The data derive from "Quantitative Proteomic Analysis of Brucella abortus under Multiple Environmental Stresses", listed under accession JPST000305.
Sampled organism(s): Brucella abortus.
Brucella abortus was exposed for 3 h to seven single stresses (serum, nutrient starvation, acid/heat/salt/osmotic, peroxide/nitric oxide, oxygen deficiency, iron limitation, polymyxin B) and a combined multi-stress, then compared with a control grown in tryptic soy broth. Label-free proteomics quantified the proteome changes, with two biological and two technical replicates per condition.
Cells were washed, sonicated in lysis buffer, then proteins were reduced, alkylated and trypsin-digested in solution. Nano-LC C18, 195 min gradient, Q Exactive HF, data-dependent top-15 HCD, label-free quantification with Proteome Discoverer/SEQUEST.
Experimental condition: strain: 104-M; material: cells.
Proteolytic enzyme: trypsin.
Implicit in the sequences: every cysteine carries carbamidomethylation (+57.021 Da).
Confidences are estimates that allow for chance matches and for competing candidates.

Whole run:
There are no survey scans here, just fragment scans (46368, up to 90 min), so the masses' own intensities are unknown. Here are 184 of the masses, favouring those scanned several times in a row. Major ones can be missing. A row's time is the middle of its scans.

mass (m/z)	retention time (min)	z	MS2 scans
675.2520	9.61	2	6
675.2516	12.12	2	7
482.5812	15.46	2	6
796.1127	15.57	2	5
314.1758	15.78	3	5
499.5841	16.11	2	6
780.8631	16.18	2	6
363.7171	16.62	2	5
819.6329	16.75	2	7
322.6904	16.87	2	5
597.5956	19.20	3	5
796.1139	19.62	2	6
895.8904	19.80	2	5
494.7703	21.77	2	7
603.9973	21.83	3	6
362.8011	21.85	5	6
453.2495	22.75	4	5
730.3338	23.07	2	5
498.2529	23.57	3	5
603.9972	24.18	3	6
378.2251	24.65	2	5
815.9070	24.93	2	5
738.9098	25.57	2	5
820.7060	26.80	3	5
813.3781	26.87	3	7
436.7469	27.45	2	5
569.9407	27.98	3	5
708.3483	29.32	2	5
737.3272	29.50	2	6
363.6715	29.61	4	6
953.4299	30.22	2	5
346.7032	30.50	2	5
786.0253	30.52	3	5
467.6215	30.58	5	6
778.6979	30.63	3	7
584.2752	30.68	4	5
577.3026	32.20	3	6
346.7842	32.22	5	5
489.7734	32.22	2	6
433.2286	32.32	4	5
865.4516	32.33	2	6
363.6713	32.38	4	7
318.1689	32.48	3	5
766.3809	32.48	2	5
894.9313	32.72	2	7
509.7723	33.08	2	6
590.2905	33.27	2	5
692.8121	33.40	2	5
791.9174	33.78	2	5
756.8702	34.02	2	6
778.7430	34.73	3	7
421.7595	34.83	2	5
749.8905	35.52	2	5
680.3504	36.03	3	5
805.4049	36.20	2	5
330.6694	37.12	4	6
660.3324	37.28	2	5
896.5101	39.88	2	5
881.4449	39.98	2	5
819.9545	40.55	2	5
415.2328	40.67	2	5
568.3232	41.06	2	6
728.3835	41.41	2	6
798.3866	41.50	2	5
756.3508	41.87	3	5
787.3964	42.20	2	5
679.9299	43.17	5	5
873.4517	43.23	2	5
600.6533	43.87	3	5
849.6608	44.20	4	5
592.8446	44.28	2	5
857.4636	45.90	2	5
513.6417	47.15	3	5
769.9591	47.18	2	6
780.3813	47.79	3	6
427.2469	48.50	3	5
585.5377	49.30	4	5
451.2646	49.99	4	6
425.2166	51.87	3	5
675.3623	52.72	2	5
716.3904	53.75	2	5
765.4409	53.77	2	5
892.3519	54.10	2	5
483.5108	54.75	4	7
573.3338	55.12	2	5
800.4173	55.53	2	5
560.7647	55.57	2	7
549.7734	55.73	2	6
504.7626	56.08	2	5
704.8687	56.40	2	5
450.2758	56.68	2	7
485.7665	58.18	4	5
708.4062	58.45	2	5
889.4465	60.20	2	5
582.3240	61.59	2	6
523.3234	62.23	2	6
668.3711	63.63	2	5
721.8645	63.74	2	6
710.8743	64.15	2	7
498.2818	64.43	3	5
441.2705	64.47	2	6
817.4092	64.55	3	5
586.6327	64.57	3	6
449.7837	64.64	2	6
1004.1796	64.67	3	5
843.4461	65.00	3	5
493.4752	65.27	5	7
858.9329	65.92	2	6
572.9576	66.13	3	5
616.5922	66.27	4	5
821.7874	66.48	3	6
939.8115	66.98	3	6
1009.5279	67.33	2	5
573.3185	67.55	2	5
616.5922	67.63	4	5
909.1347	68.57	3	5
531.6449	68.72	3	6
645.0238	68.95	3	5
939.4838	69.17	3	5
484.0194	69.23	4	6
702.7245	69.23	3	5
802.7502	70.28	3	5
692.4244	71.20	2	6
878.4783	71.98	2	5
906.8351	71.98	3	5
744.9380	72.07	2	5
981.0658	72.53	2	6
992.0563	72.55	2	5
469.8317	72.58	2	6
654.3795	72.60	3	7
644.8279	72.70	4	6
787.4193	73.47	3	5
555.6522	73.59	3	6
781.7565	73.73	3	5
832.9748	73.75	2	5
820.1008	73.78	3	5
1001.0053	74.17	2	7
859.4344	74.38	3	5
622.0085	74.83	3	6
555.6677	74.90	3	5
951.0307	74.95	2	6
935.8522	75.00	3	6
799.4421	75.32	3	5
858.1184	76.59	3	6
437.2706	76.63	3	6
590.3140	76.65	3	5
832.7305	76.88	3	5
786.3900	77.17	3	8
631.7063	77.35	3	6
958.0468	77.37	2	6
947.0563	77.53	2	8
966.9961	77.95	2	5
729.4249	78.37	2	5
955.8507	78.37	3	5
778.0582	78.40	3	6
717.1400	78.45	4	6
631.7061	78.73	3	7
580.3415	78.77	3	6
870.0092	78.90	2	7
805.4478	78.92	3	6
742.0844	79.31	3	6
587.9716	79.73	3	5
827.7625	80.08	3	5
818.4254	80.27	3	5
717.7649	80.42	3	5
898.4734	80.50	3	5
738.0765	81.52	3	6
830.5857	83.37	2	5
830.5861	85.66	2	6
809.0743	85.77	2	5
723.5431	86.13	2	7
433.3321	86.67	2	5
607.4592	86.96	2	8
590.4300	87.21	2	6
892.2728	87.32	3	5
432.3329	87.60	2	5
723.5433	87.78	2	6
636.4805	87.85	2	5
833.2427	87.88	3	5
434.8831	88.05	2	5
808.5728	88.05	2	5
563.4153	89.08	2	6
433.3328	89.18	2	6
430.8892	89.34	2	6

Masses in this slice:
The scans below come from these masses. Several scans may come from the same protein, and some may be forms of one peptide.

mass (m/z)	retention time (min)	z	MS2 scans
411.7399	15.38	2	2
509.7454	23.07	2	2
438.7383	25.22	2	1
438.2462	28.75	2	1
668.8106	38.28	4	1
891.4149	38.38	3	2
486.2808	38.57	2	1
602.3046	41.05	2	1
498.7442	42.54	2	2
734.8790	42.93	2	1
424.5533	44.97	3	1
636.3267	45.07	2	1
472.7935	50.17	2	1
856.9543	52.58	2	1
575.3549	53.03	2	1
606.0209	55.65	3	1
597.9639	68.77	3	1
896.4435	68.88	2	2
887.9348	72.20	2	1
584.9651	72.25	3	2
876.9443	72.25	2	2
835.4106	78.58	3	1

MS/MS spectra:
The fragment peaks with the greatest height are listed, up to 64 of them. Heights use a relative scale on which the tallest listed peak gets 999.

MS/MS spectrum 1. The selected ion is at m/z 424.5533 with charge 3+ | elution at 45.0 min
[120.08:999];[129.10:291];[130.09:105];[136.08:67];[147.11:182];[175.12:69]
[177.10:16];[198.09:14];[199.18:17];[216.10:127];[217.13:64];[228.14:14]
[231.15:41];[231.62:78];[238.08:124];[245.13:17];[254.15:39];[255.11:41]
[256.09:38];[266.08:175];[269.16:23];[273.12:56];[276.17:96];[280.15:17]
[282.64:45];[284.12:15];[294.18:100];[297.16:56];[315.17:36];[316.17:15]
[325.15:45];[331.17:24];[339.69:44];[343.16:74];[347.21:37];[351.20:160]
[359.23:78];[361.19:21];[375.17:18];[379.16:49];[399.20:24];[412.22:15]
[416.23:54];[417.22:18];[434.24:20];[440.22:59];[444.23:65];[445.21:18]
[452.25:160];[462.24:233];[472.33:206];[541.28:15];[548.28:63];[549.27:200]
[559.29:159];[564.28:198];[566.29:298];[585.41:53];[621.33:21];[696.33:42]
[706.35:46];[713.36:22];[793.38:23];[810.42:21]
Sequence: FKADPFNTGFK 99%
Marked peaks: 120.08 imm. F, 129.10 y1-H2O, 147.11 y1, 198.09 int(NT-H2O), 216.10 int(NT), 231.62 b4(2+), 245.13 int(PF), 255.11 int(NTG-H2O), 273.12 int(NTG), 276.17 b2, 280.15 b5(2+), 284.12 int(ADP), 294.18 y2, 315.17 int(KAD), 347.21 b3, 351.20 y3, 412.22 int(KADP), 434.24 y4-H2O, 444.23 b4-H2O, 445.21 b4-NH3, 452.25 y4, 462.24 b4, 541.28 b5-H2O, 548.28 y5-H2O, 549.27 y5-NH3, 559.29 b5, 566.29 y5, 696.33 y6-NH3, 706.35 b6, 713.36 y6, 793.38 y7-NH3, 810.42 y7

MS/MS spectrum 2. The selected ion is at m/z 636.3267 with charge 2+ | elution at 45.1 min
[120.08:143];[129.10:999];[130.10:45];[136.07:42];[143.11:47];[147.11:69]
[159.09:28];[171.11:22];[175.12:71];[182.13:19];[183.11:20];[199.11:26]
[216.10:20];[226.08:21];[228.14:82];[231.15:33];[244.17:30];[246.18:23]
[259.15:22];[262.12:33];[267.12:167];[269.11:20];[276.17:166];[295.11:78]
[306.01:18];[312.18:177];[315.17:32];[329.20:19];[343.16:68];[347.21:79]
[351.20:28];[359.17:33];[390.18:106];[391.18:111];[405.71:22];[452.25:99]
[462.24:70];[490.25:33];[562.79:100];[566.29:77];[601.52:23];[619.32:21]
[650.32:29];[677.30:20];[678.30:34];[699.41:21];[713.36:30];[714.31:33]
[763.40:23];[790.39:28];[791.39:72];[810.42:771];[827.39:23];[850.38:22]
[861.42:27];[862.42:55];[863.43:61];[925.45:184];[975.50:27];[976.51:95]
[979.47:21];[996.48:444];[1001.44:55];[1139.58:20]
The same neutral mass as scan 1, in a different charge state and at about the same time. Shared peaks include scan 1's b3, b4, y1, y3, y4, y5, y6 and y7.
Sequence: FKADPFNTGFK 99%
Marked peaks: 120.08 imm. F, 129.10 y1-H2O, 147.11 y1, 216.10 int(NT), 259.15 b2-NH3, 262.12 int(FN), 276.17 b2, 315.17 int(KAD), 329.20 b3-H2O, 347.21 b3, 351.20 y3, 359.17 int(PFN), 405.71 y7(2+), 452.25 y4, 462.24 b4, 562.79 y10(2+), 566.29 y5, 713.36 y6, 810.42 y7, 925.45 y8, 979.47 y9-NH3, 996.48 y9

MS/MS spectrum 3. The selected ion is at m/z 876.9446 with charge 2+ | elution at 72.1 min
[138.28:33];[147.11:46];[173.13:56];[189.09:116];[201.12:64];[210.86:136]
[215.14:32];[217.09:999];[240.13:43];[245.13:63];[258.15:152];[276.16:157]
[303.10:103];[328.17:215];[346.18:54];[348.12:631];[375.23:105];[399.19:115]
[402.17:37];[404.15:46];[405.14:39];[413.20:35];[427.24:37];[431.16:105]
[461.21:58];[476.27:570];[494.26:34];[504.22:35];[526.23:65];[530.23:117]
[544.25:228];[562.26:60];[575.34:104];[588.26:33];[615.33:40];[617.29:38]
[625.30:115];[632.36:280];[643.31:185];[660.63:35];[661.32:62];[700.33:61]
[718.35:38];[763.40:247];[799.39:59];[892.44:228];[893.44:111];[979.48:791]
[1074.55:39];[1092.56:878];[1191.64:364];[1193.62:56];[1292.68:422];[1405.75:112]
Sequence: SEMLTVLSEMGVTVEK 99%
Marked peaks: 147.11 y1, 173.13 int(TV-CO), 189.09 a2, 201.12 int(TV), 215.14 int(LT), 245.13 int(ML), 258.15 y2-H2O, 276.16 y2, 328.17 int(MLT-H2O), 346.18 int(MLT), 348.12 b3, 375.23 y3, 405.14 int(SEMG), 461.21 b4, 476.27 y4, 544.25 b5-H2O, 562.26 b5, 575.34 y5, 632.36 y6, 643.31 b6-H2O, 763.40 y7, 892.44 y8, 979.48 y9, 1074.55 y10-H2O, 1092.56 y10, 1191.64 y11, 1292.68 y12, 1405.75 y13

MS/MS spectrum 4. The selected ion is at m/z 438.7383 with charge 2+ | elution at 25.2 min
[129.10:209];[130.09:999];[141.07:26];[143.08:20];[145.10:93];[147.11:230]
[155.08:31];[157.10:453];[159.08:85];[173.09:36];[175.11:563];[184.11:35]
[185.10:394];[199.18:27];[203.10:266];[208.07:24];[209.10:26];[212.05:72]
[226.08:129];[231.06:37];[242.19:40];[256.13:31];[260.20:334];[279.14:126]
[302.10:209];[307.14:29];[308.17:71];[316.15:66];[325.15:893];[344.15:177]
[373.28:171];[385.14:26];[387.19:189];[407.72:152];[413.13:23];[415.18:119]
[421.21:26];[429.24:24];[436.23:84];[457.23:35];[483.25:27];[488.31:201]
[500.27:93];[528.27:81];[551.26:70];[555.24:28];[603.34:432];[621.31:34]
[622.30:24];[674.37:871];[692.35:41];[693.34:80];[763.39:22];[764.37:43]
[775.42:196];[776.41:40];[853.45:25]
Sequence: TTAN[Deamidated]DILK 99%
Marked peaks: 129.10 y1-H2O, 130.09 y1-NH3, 145.10 int(TA-CO), 147.11 y1, 155.08 int(TA-H2O), 173.09 int(TA), 175.11 a2, 231.06 int(N[Deamidated]D), 242.19 y2-H2O, 256.13 b3-H2O, 260.20 y2, 302.10 int(AN[Deamidated]D), 344.15 int(N[Deamidated]DI), 373.28 y3, 415.18 int(AN[Deamidated]DI), 457.23 int(N[Deamidated]DIL), 488.31 y4, 603.34 y5, 674.37 y6, 775.42 y7

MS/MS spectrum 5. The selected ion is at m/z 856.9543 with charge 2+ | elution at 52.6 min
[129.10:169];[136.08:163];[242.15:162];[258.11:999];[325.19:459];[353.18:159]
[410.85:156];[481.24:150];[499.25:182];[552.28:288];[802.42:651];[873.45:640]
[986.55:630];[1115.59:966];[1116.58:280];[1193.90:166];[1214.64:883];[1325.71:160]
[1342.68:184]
Sequence: EGALQVELAHLNYQK 99%
Marked peaks: 129.10 y1-H2O, 136.08 imm. Y, 242.15 int(LQ), 258.11 b3, 353.18 b4-H2O, 481.24 b5-H2O, 499.25 b5, 552.28 y4, 802.42 y6, 873.45 y7, 986.55 y8, 1115.59 y9, 1214.64 y10, 1325.71 y11-NH3

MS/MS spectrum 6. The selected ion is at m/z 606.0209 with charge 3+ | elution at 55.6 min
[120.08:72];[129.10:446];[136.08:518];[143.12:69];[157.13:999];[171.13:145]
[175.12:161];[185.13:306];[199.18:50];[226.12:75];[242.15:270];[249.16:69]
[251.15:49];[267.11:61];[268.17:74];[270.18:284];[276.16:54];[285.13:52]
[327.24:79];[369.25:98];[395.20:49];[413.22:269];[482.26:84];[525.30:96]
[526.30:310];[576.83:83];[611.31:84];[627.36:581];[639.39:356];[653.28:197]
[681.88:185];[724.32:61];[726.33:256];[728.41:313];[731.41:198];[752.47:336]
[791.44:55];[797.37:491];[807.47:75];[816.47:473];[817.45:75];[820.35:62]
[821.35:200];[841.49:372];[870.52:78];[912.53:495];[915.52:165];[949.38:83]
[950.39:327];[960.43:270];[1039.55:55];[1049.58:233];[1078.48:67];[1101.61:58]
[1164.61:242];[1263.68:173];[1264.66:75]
Sequence: AIGLVVVDHALTPVQQR 99%
Marked peaks: 157.13 a2, 175.12 y1, 185.13 b2, 242.15 b3, 270.18 int(GLV), 369.25 int(GLVV), 525.30 y9(2+), 627.36 y5, 681.88 y12(2+), 728.41 y6, 731.41 y13(2+), 807.47 y15-H2O(2+), 816.47 y15(2+), 841.49 y7, 912.53 y8, 1049.58 y9, 1164.61 y10, 1263.68 y11

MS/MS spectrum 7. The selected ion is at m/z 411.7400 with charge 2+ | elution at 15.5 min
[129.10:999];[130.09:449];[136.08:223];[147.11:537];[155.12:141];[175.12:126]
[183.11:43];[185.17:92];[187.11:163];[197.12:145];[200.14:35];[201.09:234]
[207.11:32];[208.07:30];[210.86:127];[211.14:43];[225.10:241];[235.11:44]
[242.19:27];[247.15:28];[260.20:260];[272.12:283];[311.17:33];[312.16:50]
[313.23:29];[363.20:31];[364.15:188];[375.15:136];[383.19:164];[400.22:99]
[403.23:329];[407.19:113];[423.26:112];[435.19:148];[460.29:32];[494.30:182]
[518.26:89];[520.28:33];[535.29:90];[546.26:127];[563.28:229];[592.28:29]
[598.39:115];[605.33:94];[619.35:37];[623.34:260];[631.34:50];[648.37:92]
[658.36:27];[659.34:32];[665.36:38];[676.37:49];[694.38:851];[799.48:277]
Sequence: KAEAYLK 99%
Marked peaks: 129.10 y1-H2O, 130.09 y1-NH3, 136.08 imm. Y, 147.11 y1, 183.11 b2-NH3, 200.14 b2, 201.09 int(AE), 207.11 int(AY-CO), 235.11 int(AY), 242.19 y2-H2O, 260.20 y2, 272.12 int(AEA), 311.17 b3-H2O, 312.16 b3-NH3, 364.15 int(EAY), 383.19 b4-NH3, 400.22 b4, 403.23 parent-NH3(2+), 423.26 y3, 435.19 int(AEAY), 494.30 y4, 535.29 a5, 546.26 b5-NH3, 563.28 b5, 605.33 y5-H2O, 623.34 y5, 648.37 a6, 658.36 b6-H2O, 659.34 b6-NH3, 676.37 b6, 694.38 y6

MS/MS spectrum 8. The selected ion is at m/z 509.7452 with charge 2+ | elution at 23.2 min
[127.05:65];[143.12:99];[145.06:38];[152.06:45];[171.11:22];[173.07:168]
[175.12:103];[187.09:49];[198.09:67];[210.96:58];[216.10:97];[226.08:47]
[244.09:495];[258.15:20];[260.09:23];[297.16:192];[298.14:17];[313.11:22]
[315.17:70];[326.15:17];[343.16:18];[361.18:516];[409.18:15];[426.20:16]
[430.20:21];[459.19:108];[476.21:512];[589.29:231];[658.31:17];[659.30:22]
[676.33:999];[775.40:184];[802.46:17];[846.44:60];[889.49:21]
Sequence: not identified

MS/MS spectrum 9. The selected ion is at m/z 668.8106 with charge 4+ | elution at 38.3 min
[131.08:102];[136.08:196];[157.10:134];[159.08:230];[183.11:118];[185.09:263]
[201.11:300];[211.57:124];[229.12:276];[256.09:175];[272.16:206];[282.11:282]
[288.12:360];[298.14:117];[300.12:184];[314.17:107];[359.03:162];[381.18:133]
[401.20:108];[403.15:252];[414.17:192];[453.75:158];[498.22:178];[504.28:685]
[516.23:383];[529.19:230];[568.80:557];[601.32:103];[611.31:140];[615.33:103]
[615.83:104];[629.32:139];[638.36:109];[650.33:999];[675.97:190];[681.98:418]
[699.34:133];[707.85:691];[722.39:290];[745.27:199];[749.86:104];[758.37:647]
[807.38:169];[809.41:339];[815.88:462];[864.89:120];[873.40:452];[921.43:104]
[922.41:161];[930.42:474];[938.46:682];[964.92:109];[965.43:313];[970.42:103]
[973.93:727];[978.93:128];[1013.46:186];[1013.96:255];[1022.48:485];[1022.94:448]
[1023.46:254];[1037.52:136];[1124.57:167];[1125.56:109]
Sequence: LDSAELPSNDDTDYETGNLGHRPR 99%
Marked peaks: 136.08 imm. Y, 229.12 b2, 288.12 int(SAE), 298.14 b3-H2O, 314.17 int(AEL), 401.20 int(SAEL), 403.15 int(DSAE), 414.17 int(PSND), 453.75 y8(2+), 498.22 b5-H2O, 504.28 y9(2+), 516.23 b5, 529.19 int(PSNDD), 568.80 y10(2+), 601.32 a6, 611.31 b6-H2O, 629.32 b6, 650.33 y11(2+), 681.98 y18(3+), 699.34 y12-NH3(2+), 707.85 y12(2+), 749.86 y13-NH3(2+), 758.37 y13(2+), 815.88 y14(2+), 864.89 y15-NH3(2+), 873.40 y15(2+), 930.42 y16(2+), 964.92 y17-H2O(2+), 965.43 y17-NH3(2+), 973.93 y17(2+), 1013.46 y18-H2O(2+), 1013.96 y18-H2O(2+)+i

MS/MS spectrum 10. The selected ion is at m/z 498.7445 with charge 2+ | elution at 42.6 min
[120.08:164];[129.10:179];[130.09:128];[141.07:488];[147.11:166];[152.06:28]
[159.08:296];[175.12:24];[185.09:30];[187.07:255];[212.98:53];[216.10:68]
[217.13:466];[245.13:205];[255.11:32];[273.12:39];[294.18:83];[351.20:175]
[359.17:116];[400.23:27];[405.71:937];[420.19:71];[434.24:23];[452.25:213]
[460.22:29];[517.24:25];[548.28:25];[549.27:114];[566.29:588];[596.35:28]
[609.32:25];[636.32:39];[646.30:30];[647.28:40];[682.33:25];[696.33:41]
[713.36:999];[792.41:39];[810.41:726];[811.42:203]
Relative to scan 1, this peptide measures about 275.16 Da lighter. Recurring here: that scan's y1, y2, y3, y4, y5 and y6. Shifted by that mass: that scan's b4 to 187.07 (b2 here).
Sequence: ADPFNTGFK 99%
Marked peaks: 120.08 imm. F, 129.10 y1-H2O, 130.09 y1-NH3, 147.11 y1, 159.08 a2, 187.07 b2, 216.10 int(NT), 217.13 int(PF-CO), 245.13 int(PF), 255.11 int(NTG-H2O), 273.12 int(NTG), 294.18 y2, 351.20 y3, 359.17 int(PFN), 405.71 y7(2+), 420.19 int(FNTG), 434.24 y4-H2O, 452.25 y4, 460.22 int(PFNT), 517.24 int(PFNTG), 548.28 y5-H2O, 549.27 y5-NH3, 566.29 y5, 696.33 y6-NH3, 713.36 y6, 792.41 y7-H2O

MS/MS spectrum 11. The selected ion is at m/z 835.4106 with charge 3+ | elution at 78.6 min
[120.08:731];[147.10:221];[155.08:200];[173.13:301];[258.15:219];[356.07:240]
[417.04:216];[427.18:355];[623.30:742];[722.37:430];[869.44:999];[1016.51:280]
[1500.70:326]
Sequence: SLGIGDTVYVGPEAEFFVFDDVK 60%
Marked peaks: 120.08 imm. F, 155.08 int(GP), 173.13 a2, 258.15 b3, 427.18 int(PEAE), 623.30 y5, 722.37 y6, 869.44 y7, 1016.51 y8

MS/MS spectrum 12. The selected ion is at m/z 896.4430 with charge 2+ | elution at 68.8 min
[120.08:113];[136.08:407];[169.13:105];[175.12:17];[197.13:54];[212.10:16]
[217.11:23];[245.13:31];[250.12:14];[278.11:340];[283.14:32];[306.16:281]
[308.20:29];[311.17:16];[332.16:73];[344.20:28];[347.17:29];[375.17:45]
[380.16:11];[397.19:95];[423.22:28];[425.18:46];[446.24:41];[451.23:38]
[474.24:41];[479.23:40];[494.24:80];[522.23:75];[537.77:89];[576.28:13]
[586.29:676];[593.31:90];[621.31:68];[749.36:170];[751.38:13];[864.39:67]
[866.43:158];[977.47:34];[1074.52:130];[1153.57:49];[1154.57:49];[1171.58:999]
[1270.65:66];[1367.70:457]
Sequence: GGYFPVPPIDSLQDMR 99%
Marked peaks: 120.08 imm. F, 136.08 imm. Y, 169.13 int(PV-CO), 175.12 y1, 197.13 int(PV), 245.13 int(FP), 250.12 a3, 278.11 b3, 306.16 y2, 308.20 int(PPI), 344.20 int(FPV), 397.19 a4, 423.22 int(PPID), 425.18 b4, 494.24 a5, 522.23 b5, 537.77 y9(2+), 586.29 y10(2+), 593.31 a6, 621.31 b6, 749.36 y6, 864.39 y7, 977.47 y8, 1074.52 y9, 1153.57 y10-H2O, 1154.57 y10-H2O+i, 1171.58 y10, 1270.65 y11, 1367.70 y12

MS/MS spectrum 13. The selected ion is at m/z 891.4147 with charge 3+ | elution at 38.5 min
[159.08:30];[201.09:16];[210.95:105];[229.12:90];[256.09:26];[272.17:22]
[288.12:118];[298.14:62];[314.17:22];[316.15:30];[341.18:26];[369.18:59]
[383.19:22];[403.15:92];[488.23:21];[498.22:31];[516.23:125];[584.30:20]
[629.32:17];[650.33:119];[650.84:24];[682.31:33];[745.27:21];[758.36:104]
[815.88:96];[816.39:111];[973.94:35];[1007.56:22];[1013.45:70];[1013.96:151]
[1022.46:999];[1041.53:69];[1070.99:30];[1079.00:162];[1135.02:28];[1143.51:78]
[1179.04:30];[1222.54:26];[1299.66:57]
Same neutral mass as scan 9, at another charge and at about the same time. Shared peaks include that scan's b2, b5, b6, y11(2+), y13(2+), y14(2+) and y17(2+).
Sequence: LDSAELPSNDDTDYETGNLGHRPR 90%
Marked peaks: 159.08 int(SA), 201.09 int(AE), 229.12 b2, 272.17 y2, 288.12 int(SAE), 298.14 b3-H2O, 314.17 int(AEL), 316.15 b3, 369.18 b4-H2O, 403.15 int(DSAE), 488.23 a5, 498.22 b5-H2O, 516.23 b5, 629.32 b6, 650.33 y11(2+), 758.36 y13(2+), 815.88 y14(2+), 816.39 y14(2+)+i, 973.94 y17(2+), 1007.56 y9, 1013.45 y18-H2O(2+), 1013.96 y18-NH3(2+), 1022.46 y18(2+), 1079.00 y19(2+), 1135.02 y20-NH3(2+), 1143.51 y20(2+), 1179.04 y21(2+), 1222.54 y22(2+), 1299.66 y11

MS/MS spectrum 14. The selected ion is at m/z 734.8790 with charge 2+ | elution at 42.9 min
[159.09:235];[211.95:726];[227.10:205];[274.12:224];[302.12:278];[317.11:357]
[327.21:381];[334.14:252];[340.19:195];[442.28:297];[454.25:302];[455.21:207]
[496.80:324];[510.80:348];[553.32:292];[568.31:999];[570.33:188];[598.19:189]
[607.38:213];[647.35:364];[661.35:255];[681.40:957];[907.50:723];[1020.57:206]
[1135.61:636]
Sequence: GIRPEKPEIDWE 99%
Marked peaks: 159.09 imm. W, 227.10 int(PE), 274.12 int(DW-CO), 302.12 int(DW), 327.21 b3, 334.14 y2, 340.19 int(PEI), 454.25 b8(2+), 455.21 int(PEID), 510.80 b9(2+), 553.32 b5, 568.31 b10(2+), 661.35 b11(2+), 681.40 b6, 907.50 b8, 1020.57 b9, 1135.61 b10

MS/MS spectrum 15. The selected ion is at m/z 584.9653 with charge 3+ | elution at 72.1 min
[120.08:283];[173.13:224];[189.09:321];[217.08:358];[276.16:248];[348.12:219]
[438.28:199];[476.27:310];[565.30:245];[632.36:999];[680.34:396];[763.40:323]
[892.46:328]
The same neutral mass as scan 3, in a different charge state and at about the same time. Recurring here: scan 3's b3, y2, y4, y6, y7 and y8.
Sequence: SEMLTVLSEMGVTVEK 90%
Marked peaks: 189.09 a2, 217.08 b2, 276.16 y2, 348.12 b3, 476.27 y4, 632.36 y6, 763.40 y7, 892.46 y8

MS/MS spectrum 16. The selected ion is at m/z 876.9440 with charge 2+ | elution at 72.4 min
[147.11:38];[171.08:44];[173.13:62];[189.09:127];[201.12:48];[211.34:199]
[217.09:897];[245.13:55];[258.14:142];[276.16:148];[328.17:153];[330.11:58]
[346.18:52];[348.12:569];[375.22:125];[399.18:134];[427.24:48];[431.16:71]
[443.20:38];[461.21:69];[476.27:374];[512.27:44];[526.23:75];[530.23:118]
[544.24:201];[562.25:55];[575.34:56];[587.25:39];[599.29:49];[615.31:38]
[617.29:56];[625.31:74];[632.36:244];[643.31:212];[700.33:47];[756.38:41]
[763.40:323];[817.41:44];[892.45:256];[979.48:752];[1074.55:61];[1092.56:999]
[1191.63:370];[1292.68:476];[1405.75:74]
The same neutral mass as scan 15, at another charge and at about the same time. Shared peaks include that scan's b3, y2, y4, y6, y7 and y8.
Sequence: SEMLTVLSEMGVTVEK 99%
Marked peaks: 147.11 y1, 173.13 int(TV-CO), 189.09 a2, 201.12 int(TV), 245.13 int(ML), 258.14 y2-H2O, 276.16 y2, 328.17 int(MLT-H2O), 330.11 b3-H2O, 346.18 int(MLT), 348.12 b3, 375.22 y3, 443.20 b4-H2O, 461.21 b4, 476.27 y4, 544.24 b5-H2O, 562.25 b5, 575.34 y5, 632.36 y6, 643.31 b6-H2O, 763.40 y7, 892.45 y8, 979.48 y9, 1074.55 y10-H2O, 1092.56 y10, 1191.63 y11, 1292.68 y12, 1405.75 y13

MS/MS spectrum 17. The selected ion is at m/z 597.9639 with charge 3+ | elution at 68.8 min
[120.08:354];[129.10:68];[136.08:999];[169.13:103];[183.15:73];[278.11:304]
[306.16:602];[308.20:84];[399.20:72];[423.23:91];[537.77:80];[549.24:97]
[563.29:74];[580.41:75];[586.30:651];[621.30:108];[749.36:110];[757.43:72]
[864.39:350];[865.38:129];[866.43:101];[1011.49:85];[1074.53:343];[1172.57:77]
Same neutral mass as scan 12, in a different charge state and at about the same time. The peaks in common include scan 12's b3, b6, y2, y6, y7, y9, y9(2+) and y10(2+).
Sequence: GGYFPVPPIDSLQDMR 90%
Marked peaks: 120.08 imm. F, 136.08 imm. Y, 278.11 b3, 306.16 y2, 308.20 int(PPI), 423.23 int(PPID), 537.77 y9(2+), 549.24 y4, 586.30 y10(2+), 621.30 b6, 749.36 y6, 864.39 y7, 1074.53 y9

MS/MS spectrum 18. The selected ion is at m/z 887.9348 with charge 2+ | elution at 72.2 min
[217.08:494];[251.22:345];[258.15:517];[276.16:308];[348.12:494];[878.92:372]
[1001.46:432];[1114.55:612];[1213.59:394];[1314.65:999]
Sequence: SEMLTVLSEMGVTVEK, carrying a sodium ion in place of a proton (+21.982 Da) at an undetermined site 40%
Marked peaks: 217.08 b2, 258.15 y2-H2O, 276.16 y2, 348.12 b3, 878.92 parent-H2O(2+), 1001.46 y9, 1114.55 y10, 1213.59 y11, 1314.65 y12

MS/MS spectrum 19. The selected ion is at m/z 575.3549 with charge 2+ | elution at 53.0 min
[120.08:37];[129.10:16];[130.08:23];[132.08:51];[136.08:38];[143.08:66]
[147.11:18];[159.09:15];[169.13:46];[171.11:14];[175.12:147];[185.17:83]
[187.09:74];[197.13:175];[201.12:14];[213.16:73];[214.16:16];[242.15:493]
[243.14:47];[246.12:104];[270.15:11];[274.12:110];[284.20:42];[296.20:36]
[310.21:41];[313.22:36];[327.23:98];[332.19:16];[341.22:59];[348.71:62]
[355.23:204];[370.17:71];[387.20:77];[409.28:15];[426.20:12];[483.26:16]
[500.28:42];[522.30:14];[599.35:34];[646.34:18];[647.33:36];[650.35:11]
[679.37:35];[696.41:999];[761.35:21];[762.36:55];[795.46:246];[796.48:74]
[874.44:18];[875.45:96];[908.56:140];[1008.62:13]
Sequence: AAVIVPVLPDR 99%
Marked peaks: 143.08 b2, 171.11 int(AV), 175.12 y1, 185.17 int(VI-CO), 197.13 int(VP), 213.16 int(VI), 214.16 a3, 242.15 b3, 284.20 int(AVI), 296.20 int(VPV), 310.21 int(IVP), 348.71 y6(2+), 355.23 b4, 370.17 y3-NH3, 387.20 y3, 409.28 int(VIVP), 483.26 y4-NH3, 500.28 y4, 599.35 y5, 679.37 y6-NH3, 696.41 y6, 795.46 y7, 908.56 y8

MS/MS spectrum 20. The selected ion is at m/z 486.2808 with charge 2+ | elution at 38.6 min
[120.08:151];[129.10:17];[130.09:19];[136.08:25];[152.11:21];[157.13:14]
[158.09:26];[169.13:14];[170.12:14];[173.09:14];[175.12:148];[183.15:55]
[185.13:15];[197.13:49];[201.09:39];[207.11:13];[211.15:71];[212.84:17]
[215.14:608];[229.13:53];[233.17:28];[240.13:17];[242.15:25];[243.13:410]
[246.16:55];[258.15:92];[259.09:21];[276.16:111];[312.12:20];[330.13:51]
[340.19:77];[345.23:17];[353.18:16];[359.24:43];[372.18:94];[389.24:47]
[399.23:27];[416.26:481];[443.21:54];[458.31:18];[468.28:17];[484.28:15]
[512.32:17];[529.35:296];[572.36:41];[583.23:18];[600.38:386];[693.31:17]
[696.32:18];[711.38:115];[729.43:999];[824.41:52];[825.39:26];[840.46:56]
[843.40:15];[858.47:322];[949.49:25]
Sequence: LEEAIGLAR 99%
Marked peaks: 157.13 int(AI-CO), 158.09 y1-NH3, 173.09 int(EA-CO), 175.12 y1, 185.13 int(AI), 201.09 int(EA), 215.14 a2, 229.13 y2-NH3, 242.15 int(AIG), 243.13 b2, 246.16 y2, 259.09 int(EE), 312.12 int(EEA-H2O), 330.13 int(EEA), 359.24 y3, 372.18 b3, 399.23 y4-NH3, 416.26 y4, 443.21 b4, 512.32 y5-NH3, 529.35 y5, 600.38 y6, 729.43 y7, 840.46 y8-H2O, 858.47 y8

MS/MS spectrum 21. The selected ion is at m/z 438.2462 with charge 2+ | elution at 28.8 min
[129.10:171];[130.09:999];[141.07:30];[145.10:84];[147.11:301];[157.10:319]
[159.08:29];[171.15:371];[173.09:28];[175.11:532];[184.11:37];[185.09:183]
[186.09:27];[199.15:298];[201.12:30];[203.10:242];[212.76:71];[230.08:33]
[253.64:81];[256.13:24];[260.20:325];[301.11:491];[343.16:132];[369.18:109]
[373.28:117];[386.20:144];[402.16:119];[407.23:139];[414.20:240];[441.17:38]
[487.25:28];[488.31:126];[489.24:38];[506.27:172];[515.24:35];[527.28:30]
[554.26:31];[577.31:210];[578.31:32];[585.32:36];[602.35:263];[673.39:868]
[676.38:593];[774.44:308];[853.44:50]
Against scan 4, the neutral mass is about 0.98 Da lighter. The peaks in common include that scan's y1, y2, y3 and y4. Shifted by that mass: scan 4's y5 to 602.35, y6 to 673.39, y7 to 774.44.
Sequence: TTANDILK 99%
Marked peaks: 129.10 y1-H2O, 130.09 y1-NH3, 145.10 int(TA-CO), 147.11 y1, 173.09 int(TA), 175.11 a2, 185.09 b2-H2O, 186.09 int(AN), 203.10 b2, 230.08 int(ND), 256.13 b3-H2O, 260.20 y2, 301.11 int(AND), 343.16 int(NDI), 373.28 y3, 402.16 int(TAND), 414.20 int(ANDI), 488.31 y4, 585.32 y5-NH3, 602.35 y5, 673.39 y6, 774.44 y7

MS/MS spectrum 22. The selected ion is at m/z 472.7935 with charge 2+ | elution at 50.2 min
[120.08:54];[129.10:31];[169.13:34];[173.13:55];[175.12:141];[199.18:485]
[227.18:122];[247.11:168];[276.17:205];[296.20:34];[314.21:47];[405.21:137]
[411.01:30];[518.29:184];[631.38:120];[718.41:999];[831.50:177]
Sequence: LLSLIETR 99%
Marked peaks: 175.12 y1, 199.18 a2, 227.18 b2, 276.17 y2, 296.20 b3-H2O, 314.21 b3, 405.21 y3, 518.29 y4, 631.38 y5, 718.41 y6, 831.50 y7

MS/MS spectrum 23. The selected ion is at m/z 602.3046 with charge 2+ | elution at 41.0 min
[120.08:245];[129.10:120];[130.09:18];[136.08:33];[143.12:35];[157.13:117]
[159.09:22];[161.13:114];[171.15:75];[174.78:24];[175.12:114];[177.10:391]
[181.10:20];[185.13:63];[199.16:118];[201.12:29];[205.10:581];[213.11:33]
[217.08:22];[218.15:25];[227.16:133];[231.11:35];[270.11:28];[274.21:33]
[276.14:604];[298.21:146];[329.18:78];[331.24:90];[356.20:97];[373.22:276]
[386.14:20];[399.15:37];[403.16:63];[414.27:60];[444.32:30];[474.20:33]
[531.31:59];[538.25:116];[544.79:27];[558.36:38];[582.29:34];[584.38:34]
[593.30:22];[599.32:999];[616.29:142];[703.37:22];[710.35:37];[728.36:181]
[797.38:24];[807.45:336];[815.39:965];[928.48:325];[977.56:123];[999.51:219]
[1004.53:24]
Sequence: GFALSEPEPTR 99%
Marked peaks: 120.08 imm. F, 157.13 int(AL-CO), 175.12 y1, 177.10 a2, 185.13 int(AL), 201.12 int(LS), 205.10 b2, 217.08 int(SE), 276.14 b3, 356.20 y3-NH3, 373.22 y3, 582.29 y5-NH3, 593.30 parent-H2O(2+), 599.32 y5, 710.35 y6-H2O, 728.36 y6, 797.38 y7-H2O, 815.39 y7, 928.48 y8, 999.51 y9

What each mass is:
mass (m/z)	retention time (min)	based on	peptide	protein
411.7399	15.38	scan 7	KAEAYLK	glnA
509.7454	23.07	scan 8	unknown	-
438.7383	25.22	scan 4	TTAN[Deamidated]DILK	glnA
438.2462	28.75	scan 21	TTANDILK	glnA
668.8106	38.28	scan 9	LDSAELPSNDDTDYETGNLGHRPR	glnA
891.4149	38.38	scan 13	LDSAELPSNDDTDYETGNLGHRPR	glnA
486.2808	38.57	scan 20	LEEAIGLAR	hflX
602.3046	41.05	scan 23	GFALSEPEPTR	hflX
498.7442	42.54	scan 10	ADPFNTGFK	glnA
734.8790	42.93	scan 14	GIRPEKPEIDWE	hflX
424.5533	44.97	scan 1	FKADPFNTGFK	glnA
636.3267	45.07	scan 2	FKADPFNTGFK	glnA
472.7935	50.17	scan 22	LLSLIETR	hflX
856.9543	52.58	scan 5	EGALQVELAHLNYQK	hflX
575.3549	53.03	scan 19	AAVIVPVLPDR	hflX
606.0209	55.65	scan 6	AIGLVVVDHALTPVQQR	hflX
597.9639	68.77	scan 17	GGYFPVPPIDSLQDMR	glnA
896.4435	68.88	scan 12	GGYFPVPPIDSLQDMR	glnA
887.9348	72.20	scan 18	SEMLTVLSEMGVTVEK and a sodium ion in place of a proton (+21.982 Da), position not fixed by the fragments (only a guess)	glnA, if the peptide is right
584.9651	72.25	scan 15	SEMLTVLSEMGVTVEK	glnA
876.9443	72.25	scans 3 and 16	SEMLTVLSEMGVTVEK	glnA
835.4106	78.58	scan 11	SLGIGDTVYVGPEAEFFVFDDVK (uncertain)	glnA, if the peptide is right

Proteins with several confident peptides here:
- Scans 1, 2, 3, 4, 7, 9, 10, 12, 13, 15, 16, 17 and 21: 7 peptides of Glutamine synthetase (glnA, Q57DC5). These scans cover residues 2-9, 112-118, 142-176 and 179-210 of its 469 residues. Scans 11 and 18 may belong here too.
- Scans 5, 6, 14, 19, 20, 22 and 23: 7 peptides of GTPase HflX (hflX, Q57D27). These scans cover residues 17-38, 61-69, 108-124, 153-167, 395-402 and 461-472 of its 472 residues.